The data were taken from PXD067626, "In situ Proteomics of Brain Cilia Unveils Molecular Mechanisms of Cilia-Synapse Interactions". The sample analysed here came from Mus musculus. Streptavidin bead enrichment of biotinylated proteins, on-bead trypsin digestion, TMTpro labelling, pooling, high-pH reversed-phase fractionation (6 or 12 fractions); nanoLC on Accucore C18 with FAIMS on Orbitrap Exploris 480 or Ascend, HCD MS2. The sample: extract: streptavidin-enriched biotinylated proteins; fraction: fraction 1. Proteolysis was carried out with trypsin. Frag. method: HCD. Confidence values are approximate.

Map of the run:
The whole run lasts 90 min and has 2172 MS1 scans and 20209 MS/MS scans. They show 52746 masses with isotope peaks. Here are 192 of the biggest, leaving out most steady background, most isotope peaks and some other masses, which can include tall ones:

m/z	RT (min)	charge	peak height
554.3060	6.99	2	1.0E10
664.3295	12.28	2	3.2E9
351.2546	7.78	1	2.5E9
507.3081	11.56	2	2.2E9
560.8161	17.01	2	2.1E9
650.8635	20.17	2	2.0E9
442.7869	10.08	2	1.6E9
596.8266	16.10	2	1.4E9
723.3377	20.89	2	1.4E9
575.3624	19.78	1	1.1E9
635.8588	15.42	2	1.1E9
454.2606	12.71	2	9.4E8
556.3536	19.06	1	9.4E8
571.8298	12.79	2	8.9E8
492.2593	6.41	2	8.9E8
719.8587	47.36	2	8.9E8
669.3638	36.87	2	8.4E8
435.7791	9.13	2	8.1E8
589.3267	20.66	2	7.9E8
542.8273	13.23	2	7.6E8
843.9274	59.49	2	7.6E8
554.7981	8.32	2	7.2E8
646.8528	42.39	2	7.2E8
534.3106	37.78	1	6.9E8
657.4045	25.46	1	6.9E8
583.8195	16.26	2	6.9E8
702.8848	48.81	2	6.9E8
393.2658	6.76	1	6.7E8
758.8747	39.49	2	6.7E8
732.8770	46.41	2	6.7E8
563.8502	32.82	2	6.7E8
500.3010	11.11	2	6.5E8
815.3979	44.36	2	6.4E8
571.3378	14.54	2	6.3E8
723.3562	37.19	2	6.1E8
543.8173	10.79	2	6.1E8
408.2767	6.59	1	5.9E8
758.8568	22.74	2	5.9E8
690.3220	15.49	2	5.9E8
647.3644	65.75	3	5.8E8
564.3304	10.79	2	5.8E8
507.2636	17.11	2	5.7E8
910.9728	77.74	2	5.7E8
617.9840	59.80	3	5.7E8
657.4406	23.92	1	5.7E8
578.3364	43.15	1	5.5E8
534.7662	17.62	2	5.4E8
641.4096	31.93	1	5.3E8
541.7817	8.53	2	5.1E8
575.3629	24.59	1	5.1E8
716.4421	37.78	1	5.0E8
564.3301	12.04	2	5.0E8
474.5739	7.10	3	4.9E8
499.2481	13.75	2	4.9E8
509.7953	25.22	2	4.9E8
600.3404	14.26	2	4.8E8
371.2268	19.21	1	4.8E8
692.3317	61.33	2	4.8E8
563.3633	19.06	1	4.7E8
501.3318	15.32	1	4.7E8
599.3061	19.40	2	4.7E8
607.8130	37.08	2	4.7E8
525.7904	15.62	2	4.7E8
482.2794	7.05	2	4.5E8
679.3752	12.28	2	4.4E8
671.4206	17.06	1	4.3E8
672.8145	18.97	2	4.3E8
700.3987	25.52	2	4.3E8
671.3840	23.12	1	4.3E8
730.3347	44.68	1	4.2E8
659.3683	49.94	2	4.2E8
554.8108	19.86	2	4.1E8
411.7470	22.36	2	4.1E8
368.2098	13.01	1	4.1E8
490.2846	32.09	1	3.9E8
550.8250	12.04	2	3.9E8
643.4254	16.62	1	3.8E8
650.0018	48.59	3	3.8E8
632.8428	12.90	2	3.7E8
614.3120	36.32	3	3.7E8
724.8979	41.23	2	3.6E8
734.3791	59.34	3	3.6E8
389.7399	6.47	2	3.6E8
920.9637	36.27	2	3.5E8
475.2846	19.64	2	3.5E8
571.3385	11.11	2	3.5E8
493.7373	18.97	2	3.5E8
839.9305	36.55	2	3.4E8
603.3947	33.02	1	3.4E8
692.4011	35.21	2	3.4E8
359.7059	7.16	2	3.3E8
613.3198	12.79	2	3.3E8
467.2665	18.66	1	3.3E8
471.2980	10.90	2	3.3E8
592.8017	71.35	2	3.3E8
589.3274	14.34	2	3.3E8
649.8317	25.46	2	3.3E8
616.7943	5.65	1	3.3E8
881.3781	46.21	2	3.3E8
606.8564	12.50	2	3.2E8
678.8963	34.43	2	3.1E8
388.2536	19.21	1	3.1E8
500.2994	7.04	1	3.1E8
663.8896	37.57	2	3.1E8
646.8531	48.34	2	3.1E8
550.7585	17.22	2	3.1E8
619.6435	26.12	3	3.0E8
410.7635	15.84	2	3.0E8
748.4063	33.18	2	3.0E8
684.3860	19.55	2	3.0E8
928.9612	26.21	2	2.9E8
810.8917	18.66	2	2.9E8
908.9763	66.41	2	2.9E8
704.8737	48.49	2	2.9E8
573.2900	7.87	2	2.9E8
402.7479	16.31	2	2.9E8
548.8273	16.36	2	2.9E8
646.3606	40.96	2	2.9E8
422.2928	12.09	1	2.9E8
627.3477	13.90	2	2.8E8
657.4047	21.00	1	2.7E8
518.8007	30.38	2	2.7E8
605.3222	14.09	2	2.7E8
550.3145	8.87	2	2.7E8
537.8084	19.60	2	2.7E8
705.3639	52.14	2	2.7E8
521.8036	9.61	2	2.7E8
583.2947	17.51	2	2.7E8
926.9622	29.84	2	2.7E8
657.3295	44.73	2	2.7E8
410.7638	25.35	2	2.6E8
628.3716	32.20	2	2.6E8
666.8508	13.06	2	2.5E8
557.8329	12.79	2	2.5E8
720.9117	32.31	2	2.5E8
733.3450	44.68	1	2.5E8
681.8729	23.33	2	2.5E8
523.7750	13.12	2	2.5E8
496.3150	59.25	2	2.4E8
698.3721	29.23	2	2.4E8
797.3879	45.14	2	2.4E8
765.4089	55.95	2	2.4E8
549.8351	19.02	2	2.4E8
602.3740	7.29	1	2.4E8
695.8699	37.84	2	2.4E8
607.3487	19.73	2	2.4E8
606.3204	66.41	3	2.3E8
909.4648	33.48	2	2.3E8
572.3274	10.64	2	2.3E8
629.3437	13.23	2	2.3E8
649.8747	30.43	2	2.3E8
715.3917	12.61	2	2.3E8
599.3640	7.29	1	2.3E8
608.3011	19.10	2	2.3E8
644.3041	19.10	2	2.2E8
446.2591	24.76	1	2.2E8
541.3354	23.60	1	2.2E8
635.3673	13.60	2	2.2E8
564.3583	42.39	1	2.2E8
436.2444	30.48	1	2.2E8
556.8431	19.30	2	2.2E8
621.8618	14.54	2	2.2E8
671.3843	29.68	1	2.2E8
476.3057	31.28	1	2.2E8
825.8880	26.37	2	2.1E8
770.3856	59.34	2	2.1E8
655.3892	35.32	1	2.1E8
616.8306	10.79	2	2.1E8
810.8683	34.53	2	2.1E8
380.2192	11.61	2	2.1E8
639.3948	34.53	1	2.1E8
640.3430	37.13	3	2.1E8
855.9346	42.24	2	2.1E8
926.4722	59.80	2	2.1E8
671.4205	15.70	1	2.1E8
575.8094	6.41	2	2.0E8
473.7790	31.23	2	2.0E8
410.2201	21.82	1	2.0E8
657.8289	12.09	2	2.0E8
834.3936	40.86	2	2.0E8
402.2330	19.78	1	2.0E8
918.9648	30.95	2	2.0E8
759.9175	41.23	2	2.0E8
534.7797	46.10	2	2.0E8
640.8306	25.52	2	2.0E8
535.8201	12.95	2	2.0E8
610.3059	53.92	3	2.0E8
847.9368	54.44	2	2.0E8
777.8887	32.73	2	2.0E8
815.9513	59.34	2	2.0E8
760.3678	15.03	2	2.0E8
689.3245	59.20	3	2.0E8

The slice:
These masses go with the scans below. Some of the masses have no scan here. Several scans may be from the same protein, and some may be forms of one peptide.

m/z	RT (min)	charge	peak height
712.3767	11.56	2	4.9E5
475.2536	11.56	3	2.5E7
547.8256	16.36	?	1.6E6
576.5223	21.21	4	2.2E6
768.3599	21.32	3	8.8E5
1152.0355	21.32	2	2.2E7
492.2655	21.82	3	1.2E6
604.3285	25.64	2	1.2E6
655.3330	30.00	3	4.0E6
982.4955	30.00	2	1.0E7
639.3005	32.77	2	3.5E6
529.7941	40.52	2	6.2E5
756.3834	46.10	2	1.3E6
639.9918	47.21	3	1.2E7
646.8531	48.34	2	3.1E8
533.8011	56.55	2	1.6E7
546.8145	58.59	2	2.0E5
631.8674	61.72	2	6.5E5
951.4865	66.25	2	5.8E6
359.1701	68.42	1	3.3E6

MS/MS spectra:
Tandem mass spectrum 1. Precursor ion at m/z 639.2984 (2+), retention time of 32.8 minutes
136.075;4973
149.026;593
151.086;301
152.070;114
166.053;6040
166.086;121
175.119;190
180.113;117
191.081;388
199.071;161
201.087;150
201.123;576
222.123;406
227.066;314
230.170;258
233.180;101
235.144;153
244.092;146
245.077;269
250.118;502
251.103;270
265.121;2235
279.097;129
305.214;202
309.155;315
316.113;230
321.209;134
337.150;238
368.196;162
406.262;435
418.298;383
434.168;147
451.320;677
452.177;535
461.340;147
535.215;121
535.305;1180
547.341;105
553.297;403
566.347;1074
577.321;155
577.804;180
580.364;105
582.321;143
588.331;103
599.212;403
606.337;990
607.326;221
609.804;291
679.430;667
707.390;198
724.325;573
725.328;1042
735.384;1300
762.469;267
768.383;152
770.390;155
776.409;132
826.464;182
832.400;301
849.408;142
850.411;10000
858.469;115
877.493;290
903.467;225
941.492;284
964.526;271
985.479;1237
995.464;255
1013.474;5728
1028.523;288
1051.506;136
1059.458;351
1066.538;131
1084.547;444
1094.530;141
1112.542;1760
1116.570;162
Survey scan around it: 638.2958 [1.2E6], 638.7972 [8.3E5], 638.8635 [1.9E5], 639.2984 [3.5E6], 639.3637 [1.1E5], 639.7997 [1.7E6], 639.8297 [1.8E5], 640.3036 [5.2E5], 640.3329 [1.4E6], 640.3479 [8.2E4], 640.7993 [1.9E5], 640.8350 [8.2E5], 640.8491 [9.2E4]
Putative peptide: [+304.2071]-TEAEDYVM[+15.9949] (near certain, 99%)
Fragment matches:
136.075	Y immonium
166.053	y1
201.087	internal-EA
201.123	y2-CH4SO
227.066	internal-ED-H2O
245.077	internal-ED
251.103	internal-DY-CO
265.121	y2
279.097	internal-DY
305.214	whole tag
316.113	internal-AED
406.262	b1
535.305	b2
588.331	b3-H2O
606.337	b3
707.390	a4
735.384	b4
832.400	b5-H2O
850.411	b5
985.479	a6
995.464	b6-H2O
1013.474	b6
1084.547	a7
1094.530	b7-H2O
1112.542	b7

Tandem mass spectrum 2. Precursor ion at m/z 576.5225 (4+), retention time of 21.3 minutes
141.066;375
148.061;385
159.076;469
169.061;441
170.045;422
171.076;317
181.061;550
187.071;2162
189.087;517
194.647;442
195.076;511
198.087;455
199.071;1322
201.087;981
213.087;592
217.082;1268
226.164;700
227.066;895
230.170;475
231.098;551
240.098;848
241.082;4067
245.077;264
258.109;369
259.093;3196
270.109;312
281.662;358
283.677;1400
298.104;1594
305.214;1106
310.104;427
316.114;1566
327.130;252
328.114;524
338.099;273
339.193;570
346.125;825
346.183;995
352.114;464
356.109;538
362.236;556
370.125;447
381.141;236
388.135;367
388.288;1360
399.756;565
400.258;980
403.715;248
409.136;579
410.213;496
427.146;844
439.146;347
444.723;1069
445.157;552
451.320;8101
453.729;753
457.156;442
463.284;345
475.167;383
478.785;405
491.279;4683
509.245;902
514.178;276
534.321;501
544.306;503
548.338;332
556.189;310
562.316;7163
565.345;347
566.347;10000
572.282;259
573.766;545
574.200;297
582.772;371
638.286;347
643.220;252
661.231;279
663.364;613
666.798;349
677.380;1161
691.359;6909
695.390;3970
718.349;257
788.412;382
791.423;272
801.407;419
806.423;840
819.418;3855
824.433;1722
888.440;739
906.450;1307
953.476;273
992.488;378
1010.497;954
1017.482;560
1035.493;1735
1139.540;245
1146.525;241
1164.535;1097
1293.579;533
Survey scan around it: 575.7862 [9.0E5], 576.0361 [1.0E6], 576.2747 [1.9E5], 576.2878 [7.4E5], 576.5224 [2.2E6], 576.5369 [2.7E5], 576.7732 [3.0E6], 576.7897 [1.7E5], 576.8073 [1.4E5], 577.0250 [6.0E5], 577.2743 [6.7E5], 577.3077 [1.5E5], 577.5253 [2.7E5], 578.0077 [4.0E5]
Putative peptide: [+304.2071]-GEAEQSEEEGEEEDK[+304.2071] (near certain, 99%)
Fragment matches:
159.076	internal-EG-CO
169.061	internal-EG-H2O
187.071	internal-EG
189.087	internal-SE-CO
199.071	internal-SE-H2O
201.087	internal-EA
217.082	internal-SE
226.164	y1²⁺
227.066	internal-ED-H2O
231.098	internal-EE-CO
240.098	internal-EQ-H2O
241.082	internal-EE-H2O
245.077	internal-ED
258.109	internal-EQ
259.093	internal-EE
283.677	y2²⁺
298.104	internal-EEG-H2O
305.214	whole tag
316.114	internal-EEG
328.114	internal-SEE-H2O
339.193	y3-H2O²⁺
346.125	internal-SEE
362.236	b1
370.125	internal-EEE-H2O
388.135	internal-EEE
403.715	y4-H2O²⁺
445.157	internal-EEEG
451.320	y1
463.284	a2
475.167	internal-SEEE
491.279	b2
534.321	a3
544.306	b3-H2O
548.338	y2-H2O
562.316	b3
566.347	y2
663.364	a4
677.380	y3-H2O
691.359	b4
695.390	y3
791.423	a5
801.407	b5-H2O
806.423	y4-H2O
819.418	b5
824.433	y4
888.440	b6-H2O
906.450	b6
953.476	y5
992.488	y6-H2O
1010.497	y6
1017.482	b7-H2O
1035.493	b7
1139.540	y7
1146.525	b8-H2O
1164.535	b8
1293.579	b9

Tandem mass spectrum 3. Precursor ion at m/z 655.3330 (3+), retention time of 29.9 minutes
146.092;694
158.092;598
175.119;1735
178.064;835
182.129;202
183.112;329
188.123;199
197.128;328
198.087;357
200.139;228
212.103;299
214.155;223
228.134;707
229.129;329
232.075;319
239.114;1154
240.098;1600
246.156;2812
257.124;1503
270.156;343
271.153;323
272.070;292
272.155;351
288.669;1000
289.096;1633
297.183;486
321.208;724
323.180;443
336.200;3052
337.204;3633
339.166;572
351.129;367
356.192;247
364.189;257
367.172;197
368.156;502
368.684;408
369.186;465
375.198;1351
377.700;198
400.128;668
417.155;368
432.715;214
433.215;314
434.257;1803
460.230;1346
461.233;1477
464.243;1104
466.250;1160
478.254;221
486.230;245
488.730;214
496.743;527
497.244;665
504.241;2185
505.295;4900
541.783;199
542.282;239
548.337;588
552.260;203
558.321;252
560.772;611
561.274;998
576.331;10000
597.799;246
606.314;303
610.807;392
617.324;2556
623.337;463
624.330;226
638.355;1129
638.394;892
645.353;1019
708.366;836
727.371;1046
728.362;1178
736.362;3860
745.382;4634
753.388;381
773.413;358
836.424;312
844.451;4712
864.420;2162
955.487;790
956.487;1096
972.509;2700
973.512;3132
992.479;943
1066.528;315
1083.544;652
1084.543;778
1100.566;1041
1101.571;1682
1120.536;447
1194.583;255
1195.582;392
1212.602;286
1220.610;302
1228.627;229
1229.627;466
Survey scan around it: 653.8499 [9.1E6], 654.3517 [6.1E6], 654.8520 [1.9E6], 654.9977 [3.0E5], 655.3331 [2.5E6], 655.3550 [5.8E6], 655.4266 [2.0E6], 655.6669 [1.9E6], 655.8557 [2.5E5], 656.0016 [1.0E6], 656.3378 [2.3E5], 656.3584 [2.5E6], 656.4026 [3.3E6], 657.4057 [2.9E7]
Putative peptide: [+304.2071]-EAAC[+57.0215]QQQVQIEEAR (near certain, 99%)
Fragment matches:
158.092	y1-NH3
175.119	y1
200.139	internal-QV-CO
228.134	internal-QV
229.129	y2-NH3
232.075	internal-AC[+57.0215]
246.156	y2
257.124	internal-QQ
289.096	internal-C[+57.0215]Q
356.192	internal-QQV
364.189	y6-H2O²⁺
375.198	y3
417.155	internal-C[+57.0215]QQ
434.257	b1
486.230	y4-H2O
504.241	y4
505.295	b2
541.783	y9-H2O²⁺
542.282	y9-H2O²⁺ iso1
548.337	a3
558.321	b3-H2O
576.331	b3
617.324	y5
708.366	a4
727.371	y6-H2O
728.362	y6-NH3
736.362	b4
745.382	y6
836.424	a5
844.451	y7
864.420	b5
955.487	y8-NH3
972.509	y8
973.512	y8 iso1
992.479	b6
1083.544	y9-NH3
1084.543	y9-NH3 iso1
1100.566	y9
1120.536	b7
1228.627	y10

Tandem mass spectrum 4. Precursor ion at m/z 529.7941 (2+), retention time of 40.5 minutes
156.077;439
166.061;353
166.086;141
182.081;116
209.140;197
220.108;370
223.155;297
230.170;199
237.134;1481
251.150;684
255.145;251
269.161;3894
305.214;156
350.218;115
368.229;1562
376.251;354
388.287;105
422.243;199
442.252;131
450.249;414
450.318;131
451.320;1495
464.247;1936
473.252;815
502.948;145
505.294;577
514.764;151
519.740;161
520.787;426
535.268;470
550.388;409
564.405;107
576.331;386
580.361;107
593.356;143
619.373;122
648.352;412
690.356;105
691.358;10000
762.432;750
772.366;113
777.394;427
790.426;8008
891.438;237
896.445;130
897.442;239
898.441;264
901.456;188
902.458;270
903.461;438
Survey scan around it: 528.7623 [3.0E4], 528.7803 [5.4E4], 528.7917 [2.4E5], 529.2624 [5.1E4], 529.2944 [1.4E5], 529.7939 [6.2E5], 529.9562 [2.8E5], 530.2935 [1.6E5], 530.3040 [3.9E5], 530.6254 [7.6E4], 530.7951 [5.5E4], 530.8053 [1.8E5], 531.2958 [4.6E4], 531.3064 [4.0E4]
Putative peptide: [+304.2071]-AEADVHL (near certain, 99%)
Fragment matches:
209.140	internal-VH-CO
237.134	internal-VH
251.150	y2-H2O
269.161	y2
305.214	whole tag
350.218	y3-H2O
368.229	y3
376.251	b1
464.247	b6²⁺
505.294	b2
520.787	precursor-H2O²⁺
576.331	b3
691.358	b4
762.432	a5
790.426	b5

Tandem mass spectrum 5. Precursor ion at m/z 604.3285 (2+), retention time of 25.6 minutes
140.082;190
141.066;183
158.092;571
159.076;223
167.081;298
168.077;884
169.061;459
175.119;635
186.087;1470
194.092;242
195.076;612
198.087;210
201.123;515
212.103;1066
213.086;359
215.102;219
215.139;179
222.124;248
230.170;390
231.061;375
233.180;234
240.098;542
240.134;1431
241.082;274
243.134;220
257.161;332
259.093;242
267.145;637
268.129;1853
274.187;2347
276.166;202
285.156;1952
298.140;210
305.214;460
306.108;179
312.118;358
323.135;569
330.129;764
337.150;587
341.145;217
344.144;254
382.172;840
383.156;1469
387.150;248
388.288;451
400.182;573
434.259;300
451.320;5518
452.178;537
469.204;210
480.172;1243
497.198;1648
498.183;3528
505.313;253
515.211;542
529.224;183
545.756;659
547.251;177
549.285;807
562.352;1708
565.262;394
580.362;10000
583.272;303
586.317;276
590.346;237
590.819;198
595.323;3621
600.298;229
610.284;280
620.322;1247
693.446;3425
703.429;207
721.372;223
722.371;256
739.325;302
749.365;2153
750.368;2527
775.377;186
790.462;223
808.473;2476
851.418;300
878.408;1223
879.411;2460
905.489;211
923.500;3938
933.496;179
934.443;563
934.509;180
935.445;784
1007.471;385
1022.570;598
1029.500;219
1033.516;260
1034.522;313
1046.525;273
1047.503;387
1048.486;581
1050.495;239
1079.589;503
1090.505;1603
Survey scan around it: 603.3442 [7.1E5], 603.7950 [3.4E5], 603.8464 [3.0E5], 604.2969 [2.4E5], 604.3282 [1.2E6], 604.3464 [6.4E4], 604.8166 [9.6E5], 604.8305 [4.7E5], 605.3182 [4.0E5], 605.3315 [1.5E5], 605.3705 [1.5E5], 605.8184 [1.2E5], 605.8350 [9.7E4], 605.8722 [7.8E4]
Putative peptide: QGVDDIEK[+304.2071] (near certain, 99%)
Fragment matches:
158.092	a2
168.077	b2-H2O
169.061	b2-NH3
186.087	b2
215.102	internal-VD
215.139	internal-IE-CO
231.061	internal-DD
243.134	internal-IE
257.161	a3
267.145	b3-H2O
268.129	b3-NH3
285.156	b3
305.214	whole tag
330.129	internal-VDD
344.144	internal-DDI
382.172	b4-H2O
383.156	b4-NH3
387.150	internal-GVDD
400.182	b4
451.320	y1
497.198	b5-H2O
498.183	b5-NH3
515.211	b5
562.352	y2-H2O
580.362	y2
595.323	precursor-H2O²⁺
610.284	b6-H2O
693.446	y3
739.325	b7-H2O
790.462	y4-H2O
808.473	y4
905.489	y5-H2O
923.500	y5
1022.570	y6
1079.589	y7

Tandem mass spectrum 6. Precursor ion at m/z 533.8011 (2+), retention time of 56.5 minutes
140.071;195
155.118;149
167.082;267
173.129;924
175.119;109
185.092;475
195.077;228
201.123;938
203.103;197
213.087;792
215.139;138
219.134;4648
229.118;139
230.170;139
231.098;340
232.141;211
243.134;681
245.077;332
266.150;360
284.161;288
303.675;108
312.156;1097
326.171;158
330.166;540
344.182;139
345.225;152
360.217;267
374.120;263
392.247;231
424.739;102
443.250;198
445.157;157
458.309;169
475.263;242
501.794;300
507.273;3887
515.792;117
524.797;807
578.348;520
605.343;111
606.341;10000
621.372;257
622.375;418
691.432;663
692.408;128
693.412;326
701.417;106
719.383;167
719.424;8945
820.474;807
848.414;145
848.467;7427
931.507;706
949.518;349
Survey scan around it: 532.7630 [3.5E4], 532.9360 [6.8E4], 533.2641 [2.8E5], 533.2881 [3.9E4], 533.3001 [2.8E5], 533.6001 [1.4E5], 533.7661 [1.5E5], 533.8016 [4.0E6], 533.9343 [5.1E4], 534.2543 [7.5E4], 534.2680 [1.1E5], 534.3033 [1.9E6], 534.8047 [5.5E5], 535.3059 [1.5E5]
Putative peptide: [+304.2071]-SDVLETV (near certain, 99%)
Fragment matches:
201.123	y2-H2O
203.103	internal-ET-CO
213.087	internal-ET-H2O
215.139	internal-LE-CO
219.134	y2
231.098	internal-ET
243.134	internal-LE
326.171	internal-LET-H2O
330.166	y3-H2O
344.182	internal-LET
392.247	b1
443.250	y4-H2O
507.273	b2
524.797	precursor-H2O²⁺
578.348	a3
606.341	b3
691.432	a4
701.417	b4-H2O
719.424	b4
820.474	a5
848.467	b5
931.507	b6-H2O
949.518	b6

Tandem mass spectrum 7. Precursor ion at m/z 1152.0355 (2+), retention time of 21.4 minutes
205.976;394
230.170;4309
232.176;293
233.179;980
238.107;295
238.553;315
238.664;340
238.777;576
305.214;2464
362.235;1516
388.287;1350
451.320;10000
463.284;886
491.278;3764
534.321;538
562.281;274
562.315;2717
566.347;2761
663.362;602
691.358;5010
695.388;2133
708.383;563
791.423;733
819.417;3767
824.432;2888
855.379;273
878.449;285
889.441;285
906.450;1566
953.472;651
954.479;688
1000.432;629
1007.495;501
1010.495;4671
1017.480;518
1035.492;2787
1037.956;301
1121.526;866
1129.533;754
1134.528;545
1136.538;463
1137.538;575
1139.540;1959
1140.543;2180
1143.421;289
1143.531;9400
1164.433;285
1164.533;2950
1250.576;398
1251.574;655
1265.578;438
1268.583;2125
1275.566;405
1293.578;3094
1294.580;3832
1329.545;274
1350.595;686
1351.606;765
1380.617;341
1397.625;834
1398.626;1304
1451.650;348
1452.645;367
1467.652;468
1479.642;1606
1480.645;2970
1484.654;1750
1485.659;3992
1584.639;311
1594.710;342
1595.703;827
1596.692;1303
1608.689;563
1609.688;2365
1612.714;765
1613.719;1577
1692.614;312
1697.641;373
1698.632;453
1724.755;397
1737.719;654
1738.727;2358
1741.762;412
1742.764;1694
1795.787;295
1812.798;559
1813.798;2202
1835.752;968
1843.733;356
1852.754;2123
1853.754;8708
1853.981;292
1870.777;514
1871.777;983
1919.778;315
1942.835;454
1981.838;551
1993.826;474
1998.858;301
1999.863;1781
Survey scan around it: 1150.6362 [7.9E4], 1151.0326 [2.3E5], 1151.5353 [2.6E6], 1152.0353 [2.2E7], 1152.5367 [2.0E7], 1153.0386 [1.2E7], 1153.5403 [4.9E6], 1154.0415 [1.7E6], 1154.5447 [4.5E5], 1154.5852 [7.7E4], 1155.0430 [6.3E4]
Same neutral mass as scan 2, in a different charge state and at about the same time. Shared peaks include scan 2's b9, y1, y2, y3, y4, y5, y6 and y7.
Putative peptide: [+304.2071]-GEAEQSEEEGEEEDK[+304.2071] (near certain, 99%)
Fragment matches:
305.214	whole tag
362.235	b1
451.320	y1
463.284	a2
491.278	b2
534.321	a3
562.315	b3
566.347	y2
663.362	a4
691.358	b4
695.388	y3
791.423	a5
819.417	b5
824.432	y4
878.449	a6
906.450	b6
953.472	y5
954.479	y5 iso1
1007.495	a7
1010.495	y6
1017.480	b7-H2O
1035.492	b7
1121.526	y7-H2O
1136.538	a8
1137.538	a8 iso1
1139.540	y7
1140.543	y7 iso1
1143.531	precursor-NH3²⁺
1164.533	b8
1250.576	y8-H2O
1265.578	a9
1268.583	y8
1275.566	b9-H2O
1293.578	b9
1294.580	b9 iso1
1350.595	b10
1351.606	b10 iso1
1397.625	y9
1398.626	y9 iso1
1451.650	a11
1452.645	a11 iso1
1479.642	b11
1484.654	y10
1594.710	y11-H2O
1608.689	b12
1612.714	y11
1737.719	b13
1741.762	y12
1812.798	y13
1852.754	b14

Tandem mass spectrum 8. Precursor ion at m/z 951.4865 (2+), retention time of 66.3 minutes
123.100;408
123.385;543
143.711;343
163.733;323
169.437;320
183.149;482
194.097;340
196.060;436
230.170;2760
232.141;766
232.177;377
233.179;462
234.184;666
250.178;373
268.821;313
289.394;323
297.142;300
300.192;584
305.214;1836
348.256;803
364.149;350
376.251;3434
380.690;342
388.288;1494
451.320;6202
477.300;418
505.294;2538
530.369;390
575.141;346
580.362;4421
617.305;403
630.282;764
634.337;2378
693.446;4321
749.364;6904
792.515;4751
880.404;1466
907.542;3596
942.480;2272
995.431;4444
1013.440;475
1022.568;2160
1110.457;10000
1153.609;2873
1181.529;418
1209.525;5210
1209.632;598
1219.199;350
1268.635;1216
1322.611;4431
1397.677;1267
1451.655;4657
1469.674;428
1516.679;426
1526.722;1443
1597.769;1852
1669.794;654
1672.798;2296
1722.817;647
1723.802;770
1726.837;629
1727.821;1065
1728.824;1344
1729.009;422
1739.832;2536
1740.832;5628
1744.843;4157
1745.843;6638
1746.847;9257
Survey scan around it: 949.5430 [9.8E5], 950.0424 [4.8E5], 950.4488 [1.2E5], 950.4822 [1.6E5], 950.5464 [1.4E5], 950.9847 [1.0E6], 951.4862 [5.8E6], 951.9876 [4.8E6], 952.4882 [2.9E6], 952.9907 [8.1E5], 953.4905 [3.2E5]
Putative peptide: [+304.2071]-AEEDMDDVLEK[+304.2071] (near certain, 99%)
Fragment matches:
305.214	whole tag
348.256	a1
376.251	b1
451.320	y1
477.300	a2
505.294	b2
580.362	y2
634.337	b3
693.446	y3
749.364	b4
792.515	y4
880.404	b5
907.542	y5
942.480	precursor-H2O²⁺
995.431	b6
1022.568	y6
1110.457	b7
1153.609	y7
1181.529	a8
1209.525	b8
1268.635	y8
1322.611	b9
1397.677	y9
1451.655	b10
1526.722	y10

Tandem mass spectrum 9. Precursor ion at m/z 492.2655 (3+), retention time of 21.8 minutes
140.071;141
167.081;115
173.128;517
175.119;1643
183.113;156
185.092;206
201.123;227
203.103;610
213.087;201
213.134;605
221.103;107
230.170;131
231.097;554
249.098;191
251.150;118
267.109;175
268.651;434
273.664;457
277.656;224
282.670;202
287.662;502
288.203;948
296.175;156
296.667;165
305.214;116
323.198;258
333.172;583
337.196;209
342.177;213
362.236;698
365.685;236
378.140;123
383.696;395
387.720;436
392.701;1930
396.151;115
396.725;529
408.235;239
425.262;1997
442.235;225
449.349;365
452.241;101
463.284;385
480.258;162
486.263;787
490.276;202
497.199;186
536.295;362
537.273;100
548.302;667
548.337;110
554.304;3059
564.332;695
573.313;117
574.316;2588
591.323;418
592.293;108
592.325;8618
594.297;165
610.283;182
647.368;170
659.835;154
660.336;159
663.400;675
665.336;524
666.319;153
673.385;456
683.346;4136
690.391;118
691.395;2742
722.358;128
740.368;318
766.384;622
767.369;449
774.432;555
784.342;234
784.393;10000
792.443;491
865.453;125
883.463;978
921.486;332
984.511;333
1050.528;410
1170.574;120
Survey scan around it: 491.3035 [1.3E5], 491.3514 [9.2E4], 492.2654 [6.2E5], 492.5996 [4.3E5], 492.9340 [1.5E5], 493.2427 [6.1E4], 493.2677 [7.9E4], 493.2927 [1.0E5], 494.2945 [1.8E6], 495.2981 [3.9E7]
Putative peptide: [+304.2071]-GETVTEEHLR (near certain, 99%)
Fragment matches:
173.128	internal-TV-CO
175.119	y1
183.113	internal-TV-H2O
201.123	internal-TV
203.103	internal-ET-CO
213.087	internal-ET-H2O
213.134	y3²⁺
231.097	internal-ET
249.098	internal-EH-H2O
251.150	internal-HL
267.109	internal-EH
268.651	y4-H2O²⁺
277.656	y4²⁺
288.203	y2
305.214	whole tag
333.172	y5-H2O²⁺
342.177	y5²⁺
362.236	b1
378.140	internal-EEH-H2O
383.696	y6-H2O²⁺
392.701	y6²⁺
396.151	internal-EEH
408.235	y3-NH3
425.262	y3
442.235	y7²⁺
463.284	a2
486.263	precursor-H2O³⁺
497.199	internal-TEEH
536.295	y4-H2O
537.273	y4-NH3
554.304	y4
564.332	a3
574.316	b3-H2O
592.325	b3
594.297	b8²⁺
663.400	a4
665.336	y5-H2O
666.319	y5-NH3
673.385	b4-H2O
683.346	y5
691.395	b4
766.384	y6-H2O
767.369	y6-NH3
774.432	b5-H2O
784.393	y6
792.443	b5
865.453	y7-H2O
883.463	y7
921.486	b6
984.511	y8
1050.528	b7

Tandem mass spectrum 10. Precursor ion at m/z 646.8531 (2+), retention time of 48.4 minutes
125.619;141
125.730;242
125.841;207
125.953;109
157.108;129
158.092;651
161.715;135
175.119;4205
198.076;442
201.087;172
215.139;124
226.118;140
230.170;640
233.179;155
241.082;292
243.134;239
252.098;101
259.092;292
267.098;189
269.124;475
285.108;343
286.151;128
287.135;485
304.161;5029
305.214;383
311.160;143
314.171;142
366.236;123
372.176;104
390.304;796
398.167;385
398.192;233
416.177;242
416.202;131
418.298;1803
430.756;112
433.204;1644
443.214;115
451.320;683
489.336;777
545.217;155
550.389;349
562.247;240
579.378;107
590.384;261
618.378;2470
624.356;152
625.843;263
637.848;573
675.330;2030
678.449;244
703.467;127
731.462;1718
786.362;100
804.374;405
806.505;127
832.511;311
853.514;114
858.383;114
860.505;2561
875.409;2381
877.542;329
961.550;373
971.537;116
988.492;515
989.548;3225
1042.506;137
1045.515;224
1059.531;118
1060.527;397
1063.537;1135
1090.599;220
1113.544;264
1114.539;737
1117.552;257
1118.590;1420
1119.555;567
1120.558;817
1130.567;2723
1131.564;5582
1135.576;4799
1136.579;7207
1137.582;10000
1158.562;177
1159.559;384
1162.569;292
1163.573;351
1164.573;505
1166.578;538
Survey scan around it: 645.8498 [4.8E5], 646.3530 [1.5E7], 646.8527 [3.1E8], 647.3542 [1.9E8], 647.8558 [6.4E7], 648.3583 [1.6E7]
Putative peptide: [+304.2071]-IAELEEER (near certain, 99%)
Fragment matches:
157.108	y1-H2O
158.092	y1-NH3
175.119	y1
201.087	internal-AE
215.139	internal-EL-CO
241.082	internal-EE-H2O
243.134	internal-EL
259.092	internal-EE
286.151	y2-H2O
287.135	y2-NH3
304.161	y2
305.214	whole tag
314.171	internal-AEL
372.176	internal-ELE
390.304	a1
416.177	y3-NH3
418.298	b1
433.204	y3
443.214	internal-AELE
489.336	b2
545.217	y4-NH3
562.247	y4
590.384	a3
618.378	b3
637.848	precursor-H2O²⁺
675.330	y5
703.467	a4
731.462	b4
786.362	y6-H2O
804.374	y6
832.511	a5
858.383	y7-NH3
860.505	b5
875.409	y7
961.550	a6
971.537	b6-H2O
989.548	b6
1090.599	a7
1118.590	b7

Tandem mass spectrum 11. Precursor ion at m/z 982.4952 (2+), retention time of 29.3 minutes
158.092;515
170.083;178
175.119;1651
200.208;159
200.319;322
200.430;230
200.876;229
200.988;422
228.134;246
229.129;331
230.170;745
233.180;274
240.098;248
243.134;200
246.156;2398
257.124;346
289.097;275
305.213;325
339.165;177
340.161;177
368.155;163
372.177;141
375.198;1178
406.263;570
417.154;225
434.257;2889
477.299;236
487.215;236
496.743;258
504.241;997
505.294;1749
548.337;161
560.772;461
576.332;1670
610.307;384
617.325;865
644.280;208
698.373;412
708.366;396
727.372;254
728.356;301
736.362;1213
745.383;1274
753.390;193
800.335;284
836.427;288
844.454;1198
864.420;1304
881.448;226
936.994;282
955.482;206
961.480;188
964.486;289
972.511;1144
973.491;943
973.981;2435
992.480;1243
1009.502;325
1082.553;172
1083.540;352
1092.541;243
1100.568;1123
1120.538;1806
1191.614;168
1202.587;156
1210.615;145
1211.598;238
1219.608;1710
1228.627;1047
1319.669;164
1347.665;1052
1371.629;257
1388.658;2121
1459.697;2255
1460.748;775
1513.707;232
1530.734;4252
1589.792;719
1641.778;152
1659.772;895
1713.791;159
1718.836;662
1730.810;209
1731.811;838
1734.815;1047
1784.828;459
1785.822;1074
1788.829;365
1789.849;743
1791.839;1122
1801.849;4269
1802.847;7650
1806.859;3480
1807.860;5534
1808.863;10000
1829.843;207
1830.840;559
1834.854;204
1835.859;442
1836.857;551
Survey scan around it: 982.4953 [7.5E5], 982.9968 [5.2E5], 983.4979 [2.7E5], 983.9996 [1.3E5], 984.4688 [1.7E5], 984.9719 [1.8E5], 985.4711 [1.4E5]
The same neutral mass as scan 3, at another charge. Recurring here: scan 3's y3, y4, y5, y6, y7, y8, y9 and y10.
Putative peptide: [+304.2071]-EAAC[+57.0215]QQQVQIEEAR (near certain, 99%)
Fragment matches:
158.092	y1-NH3
175.119	y1
228.134	internal-QV
229.129	y2-NH3
243.134	internal-IE
246.156	y2
257.124	internal-QQ
289.097	internal-C[+57.0215]Q
305.213	whole tag
372.177	internal-IEE
375.198	y3
406.263	a1
417.154	internal-C[+57.0215]QQ
434.257	b1
477.299	a2
487.215	y4-NH3
504.241	y4
505.294	b2
548.337	a3
576.332	b3
617.325	y5
708.366	a4
727.372	y6-H2O
728.356	y6-NH3
736.362	b4
745.383	y6
836.427	a5
844.454	y7
864.420	b5
955.482	y8-NH3
964.486	a6
972.511	y8
973.491	precursor-H2O²⁺
973.981	precursor-NH3²⁺
992.480	b6
1082.553	y9-H2O
1083.540	y9-NH3
1092.541	a7
1100.568	y9
1120.538	b7
1191.614	a8
1202.587	b8-NH3
1210.615	y10-H2O
1211.598	y10-NH3
1219.608	b8
1228.627	y10
1319.669	a9
1347.665	b9
1371.629	y11-NH3
1388.658	y11
1459.697	y12
1460.748	b10
1513.707	y13-NH3
1530.734	y13
1589.792	b11
1718.836	b12

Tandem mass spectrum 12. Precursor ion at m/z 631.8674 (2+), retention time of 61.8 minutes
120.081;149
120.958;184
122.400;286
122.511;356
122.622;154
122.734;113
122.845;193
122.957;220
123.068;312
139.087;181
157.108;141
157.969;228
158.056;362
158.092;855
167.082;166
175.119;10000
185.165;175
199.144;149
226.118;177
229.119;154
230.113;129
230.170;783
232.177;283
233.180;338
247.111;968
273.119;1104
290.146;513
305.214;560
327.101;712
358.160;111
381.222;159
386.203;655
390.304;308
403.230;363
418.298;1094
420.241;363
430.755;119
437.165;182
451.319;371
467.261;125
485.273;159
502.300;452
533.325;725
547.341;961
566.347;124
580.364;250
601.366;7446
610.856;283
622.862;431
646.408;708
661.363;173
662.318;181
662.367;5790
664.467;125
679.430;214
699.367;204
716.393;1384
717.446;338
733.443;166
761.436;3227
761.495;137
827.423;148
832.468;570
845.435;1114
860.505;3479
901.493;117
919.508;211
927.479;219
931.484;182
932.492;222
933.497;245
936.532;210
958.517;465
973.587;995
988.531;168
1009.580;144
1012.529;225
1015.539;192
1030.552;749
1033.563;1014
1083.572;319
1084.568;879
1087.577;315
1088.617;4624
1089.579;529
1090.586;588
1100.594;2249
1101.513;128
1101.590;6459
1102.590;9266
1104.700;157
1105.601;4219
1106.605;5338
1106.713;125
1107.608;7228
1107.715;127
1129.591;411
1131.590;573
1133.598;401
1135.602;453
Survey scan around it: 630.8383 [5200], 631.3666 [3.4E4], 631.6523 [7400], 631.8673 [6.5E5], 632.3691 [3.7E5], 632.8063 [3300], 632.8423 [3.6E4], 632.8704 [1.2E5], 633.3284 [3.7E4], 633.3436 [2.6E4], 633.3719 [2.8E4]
Putative peptide: [+304.2071]-LEDVVIDR (near certain, 99%)
Fragment matches:
157.108	y1-H2O
158.092	y1-NH3
175.119	y1
199.144	internal-VV
229.119	internal-ID
273.119	y2-NH3
290.146	y2
305.214	whole tag
386.203	y3-NH3
390.304	a1
403.230	y3
418.298	b1
485.273	y4-NH3
502.300	y4
547.341	b2
601.366	y5
622.862	precursor-H2O²⁺
662.367	b3
699.367	y6-NH3
716.393	y6
733.443	a4
761.436	b4
827.423	y7-H2O
845.435	y7
860.505	b5
973.587	b6
1088.617	b7

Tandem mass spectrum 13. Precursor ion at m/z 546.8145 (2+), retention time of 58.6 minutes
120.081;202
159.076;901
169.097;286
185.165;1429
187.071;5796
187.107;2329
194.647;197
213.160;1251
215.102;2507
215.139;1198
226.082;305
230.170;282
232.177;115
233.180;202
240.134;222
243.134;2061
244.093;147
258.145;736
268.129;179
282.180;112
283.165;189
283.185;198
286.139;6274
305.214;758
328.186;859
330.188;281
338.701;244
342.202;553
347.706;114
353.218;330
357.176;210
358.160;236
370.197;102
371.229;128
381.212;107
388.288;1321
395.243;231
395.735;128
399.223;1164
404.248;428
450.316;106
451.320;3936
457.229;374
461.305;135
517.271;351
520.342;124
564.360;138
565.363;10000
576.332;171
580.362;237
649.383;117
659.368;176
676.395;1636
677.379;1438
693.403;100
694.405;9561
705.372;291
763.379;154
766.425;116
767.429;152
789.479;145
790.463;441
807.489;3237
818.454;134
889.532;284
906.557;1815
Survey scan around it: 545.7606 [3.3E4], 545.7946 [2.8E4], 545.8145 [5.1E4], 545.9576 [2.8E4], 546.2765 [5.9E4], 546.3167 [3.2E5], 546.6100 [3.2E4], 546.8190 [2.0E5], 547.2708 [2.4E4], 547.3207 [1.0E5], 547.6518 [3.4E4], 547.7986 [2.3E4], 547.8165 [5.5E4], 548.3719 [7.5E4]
Putative peptide: unassigned

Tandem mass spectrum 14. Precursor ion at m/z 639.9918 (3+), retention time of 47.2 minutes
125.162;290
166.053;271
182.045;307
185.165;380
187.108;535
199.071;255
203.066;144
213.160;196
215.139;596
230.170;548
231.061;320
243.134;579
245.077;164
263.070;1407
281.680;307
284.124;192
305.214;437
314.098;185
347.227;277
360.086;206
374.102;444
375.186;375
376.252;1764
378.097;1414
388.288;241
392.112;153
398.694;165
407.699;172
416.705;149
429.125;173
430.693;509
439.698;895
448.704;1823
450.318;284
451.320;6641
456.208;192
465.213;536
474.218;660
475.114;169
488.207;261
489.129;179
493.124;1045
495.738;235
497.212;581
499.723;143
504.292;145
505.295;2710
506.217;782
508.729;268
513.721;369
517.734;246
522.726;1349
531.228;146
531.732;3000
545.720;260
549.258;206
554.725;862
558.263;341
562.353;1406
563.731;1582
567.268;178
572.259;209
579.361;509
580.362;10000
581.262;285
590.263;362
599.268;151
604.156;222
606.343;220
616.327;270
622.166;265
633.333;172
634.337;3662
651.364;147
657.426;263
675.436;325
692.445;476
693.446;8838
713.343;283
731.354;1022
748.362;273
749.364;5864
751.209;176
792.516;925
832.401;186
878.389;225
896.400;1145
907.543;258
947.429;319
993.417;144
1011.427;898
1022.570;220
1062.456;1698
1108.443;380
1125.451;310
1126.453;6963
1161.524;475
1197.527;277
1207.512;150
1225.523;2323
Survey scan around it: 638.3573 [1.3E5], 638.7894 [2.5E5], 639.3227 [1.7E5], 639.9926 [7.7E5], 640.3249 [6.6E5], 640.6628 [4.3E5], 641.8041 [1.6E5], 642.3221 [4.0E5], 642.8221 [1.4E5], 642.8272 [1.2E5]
Compared with scan 8, this peptide measures about 16.00 Da heavier. The peaks in common include that scan's b3, b4, y1, y2, y3, y4, y5 and y6. Shifted by that mass: scan 8's b5 to 896.400, b6 to 1011.427, b7 to 1126.453, b8 to 1225.523.
Putative peptide: [+304.2071]-AEEDM[+15.9949]DDVLEK[+304.2071] (near certain, 99%)
Fragment matches:
185.165	internal-VL-CO
203.066	internal-DD-CO
213.160	internal-VL
215.139	internal-LE-CO
231.061	internal-DD
243.134	internal-LE
245.077	internal-ED
263.070	internal-DM[+15.9949]
281.680	y2-H2O²⁺
305.214	whole tag
347.227	y3²⁺
374.102	internal-EDM[+15.9949]-H2O
376.252	b1
378.097	internal-DM[+15.9949]D
392.112	internal-EDM[+15.9949]
451.320	y1
493.124	internal-DM[+15.9949]DD
505.295	b2
562.353	y2-H2O
580.362	y2
606.343	a3
616.327	b3-H2O
634.337	b3
675.436	y3-H2O
693.446	y3
731.354	b4-H2O
749.364	b4
792.516	y4
832.401	b5-CH4SO
878.389	b5-H2O
896.400	b5
907.543	y5
947.429	b6-CH4SO
993.417	b6-H2O
1011.427	b6
1022.570	y6
1062.456	b7-CH4SO
1108.443	b7-H2O
1126.453	b7
1161.524	b8-CH4SO
1197.527	a8
1207.512	b8-H2O
1225.523	b8

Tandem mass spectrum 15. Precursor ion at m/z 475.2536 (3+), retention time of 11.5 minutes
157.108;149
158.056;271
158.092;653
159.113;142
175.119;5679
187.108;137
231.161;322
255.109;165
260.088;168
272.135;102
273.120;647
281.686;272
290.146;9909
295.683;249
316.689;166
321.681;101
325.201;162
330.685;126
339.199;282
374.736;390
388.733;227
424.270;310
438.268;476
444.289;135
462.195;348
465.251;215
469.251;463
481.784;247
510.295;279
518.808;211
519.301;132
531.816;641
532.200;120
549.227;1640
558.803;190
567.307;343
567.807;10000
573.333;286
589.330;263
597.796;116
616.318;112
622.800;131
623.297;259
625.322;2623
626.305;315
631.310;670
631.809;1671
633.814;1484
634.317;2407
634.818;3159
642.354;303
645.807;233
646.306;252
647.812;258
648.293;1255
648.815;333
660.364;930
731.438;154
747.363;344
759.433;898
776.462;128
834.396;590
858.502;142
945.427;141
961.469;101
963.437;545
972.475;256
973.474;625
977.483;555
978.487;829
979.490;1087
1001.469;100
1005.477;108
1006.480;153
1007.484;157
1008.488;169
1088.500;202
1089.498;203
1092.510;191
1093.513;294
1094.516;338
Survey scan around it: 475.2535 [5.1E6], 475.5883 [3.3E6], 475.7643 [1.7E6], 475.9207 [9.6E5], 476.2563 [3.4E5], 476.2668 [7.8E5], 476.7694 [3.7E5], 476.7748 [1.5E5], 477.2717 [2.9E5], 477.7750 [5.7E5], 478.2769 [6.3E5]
Putative peptide: [+304.2071]-RESVVSGDDR (near certain, 99%)
Fragment matches:
157.108	y1-H2O
158.092	y1-NH3
159.113	internal-SV-CO
175.119	y1
187.108	internal-SV
231.161	b1²⁺
260.088	internal-SGD
272.135	y2-H2O
273.120	y2-NH3
290.146	y2
295.683	b2²⁺
330.685	b3-NH3²⁺
339.199	b3²⁺
388.733	b4²⁺
438.268	b5²⁺
462.195	y4
469.251	precursor-H2O³⁺
481.784	b6²⁺
510.295	b7²⁺
532.200	y5-NH3
549.227	y5
558.803	b8-H2O²⁺
567.807	b8²⁺
573.333	b2-NH3
616.318	b9-H2O²⁺
625.322	b9²⁺
648.293	y6
660.364	b3-NH3
747.363	y7
759.433	b4-NH3
776.462	b4
834.396	y8
858.502	b5-NH3
945.427	y9-H2O
963.437	y9

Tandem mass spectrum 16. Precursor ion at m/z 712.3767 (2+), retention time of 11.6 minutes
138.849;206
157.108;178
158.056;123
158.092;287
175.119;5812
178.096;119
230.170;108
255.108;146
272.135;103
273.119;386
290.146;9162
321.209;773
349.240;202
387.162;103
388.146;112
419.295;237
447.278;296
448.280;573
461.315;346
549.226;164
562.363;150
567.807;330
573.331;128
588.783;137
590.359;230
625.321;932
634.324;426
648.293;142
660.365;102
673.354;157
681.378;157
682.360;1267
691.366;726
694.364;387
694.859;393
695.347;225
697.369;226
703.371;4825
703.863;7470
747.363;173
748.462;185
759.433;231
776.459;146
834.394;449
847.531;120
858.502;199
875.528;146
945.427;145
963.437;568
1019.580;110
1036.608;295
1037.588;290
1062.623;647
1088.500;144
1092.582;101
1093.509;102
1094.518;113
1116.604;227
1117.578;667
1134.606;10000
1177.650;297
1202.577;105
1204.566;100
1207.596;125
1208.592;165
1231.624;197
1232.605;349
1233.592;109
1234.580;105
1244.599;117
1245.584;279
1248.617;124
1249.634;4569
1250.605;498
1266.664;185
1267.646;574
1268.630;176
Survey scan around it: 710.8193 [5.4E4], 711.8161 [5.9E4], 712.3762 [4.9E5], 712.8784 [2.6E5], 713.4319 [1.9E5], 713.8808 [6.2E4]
Same neutral mass as scan 15, at another charge and at about the same time. The peaks in common include that scan's b9²⁺, y1, y2, y5, y6, y7, y8 and y9.
Putative peptide: [+304.2071]-RESVVSGDDR (near certain, 99%)
Fragment matches:
157.108	y1-H2O
158.092	y1-NH3
175.119	y1
272.135	y2-H2O
273.119	y2-NH3
290.146	y2
387.162	y3-H2O
388.146	y3-NH3
461.315	b1
549.226	y5
562.363	a2
567.807	b8²⁺
573.331	b2-NH3
590.359	b2
625.321	b9²⁺
648.293	y6
660.365	b3-NH3
703.371	precursor-H2O²⁺
703.863	precursor-NH3²⁺
747.363	y7
748.462	a4
759.433	b4-NH3
776.459	b4
834.394	y8
847.531	a5
858.502	b5-NH3
875.528	b5
945.427	y9-H2O
963.437	y9
1019.580	b7
1116.604	b8-H2O
1117.578	b8-NH3
1134.606	b8
1231.624	b9-H2O
1232.605	b9-NH3
1249.634	b9

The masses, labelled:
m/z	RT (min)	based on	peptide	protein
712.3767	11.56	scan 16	[+304.2071]-RESVVSGDDR	Map1b
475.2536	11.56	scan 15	[+304.2071]-RESVVSGDDR	Map1b
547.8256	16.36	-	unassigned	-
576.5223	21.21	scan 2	[+304.2071]-GEAEQSEEEGEEEDK[+304.2071]	Map1b
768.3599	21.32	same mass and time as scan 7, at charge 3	[+304.2071]-GEAEQSEEEGEEEDK[+304.2071]	Map1b
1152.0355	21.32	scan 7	[+304.2071]-GEAEQSEEEGEEEDK[+304.2071]	Map1b
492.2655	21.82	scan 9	[+304.2071]-GETVTEEHLR	Map1b
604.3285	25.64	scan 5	QGVDDIEK[+304.2071]	Map1b
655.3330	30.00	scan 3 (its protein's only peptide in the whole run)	[+304.2071]-EAAC[+57.0215]QQQVQIEEAR	Agrn (rests on one peptide)
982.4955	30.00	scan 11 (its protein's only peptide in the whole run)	[+304.2071]-EAAC[+57.0215]QQQVQIEEAR	Agrn (rests on one peptide)
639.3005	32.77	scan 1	[+304.2071]-TEAEDYVM[+15.9949]	Map1b
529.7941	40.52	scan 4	[+304.2071]-AEADVHL	Map1b
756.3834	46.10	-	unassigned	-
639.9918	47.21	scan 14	[+304.2071]-AEEDM[+15.9949]DDVLEK[+304.2071]	Map1b
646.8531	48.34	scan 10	[+304.2071]-IAELEEER	Map1b
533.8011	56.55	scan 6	[+304.2071]-SDVLETV	Map1b
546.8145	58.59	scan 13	unassigned	-
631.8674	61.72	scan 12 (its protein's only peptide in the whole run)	[+304.2071]-LEDVVIDR	Mertk (rests on one peptide)
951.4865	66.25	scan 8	[+304.2071]-AEEDMDDVLEK[+304.2071]	Map1b
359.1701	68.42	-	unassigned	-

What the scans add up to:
- Scans 1, 2, 4, 5, 6, 7, 8, 9, 10, 14, 15 and 16: 9 peptides of Microtubule-associated protein 1B (Map1b, P14873). These scans cover residues 44-53, 104-110, 328-335, 915-922, 977-983, 987-1022 and 1036-1043 of its 2464 residues.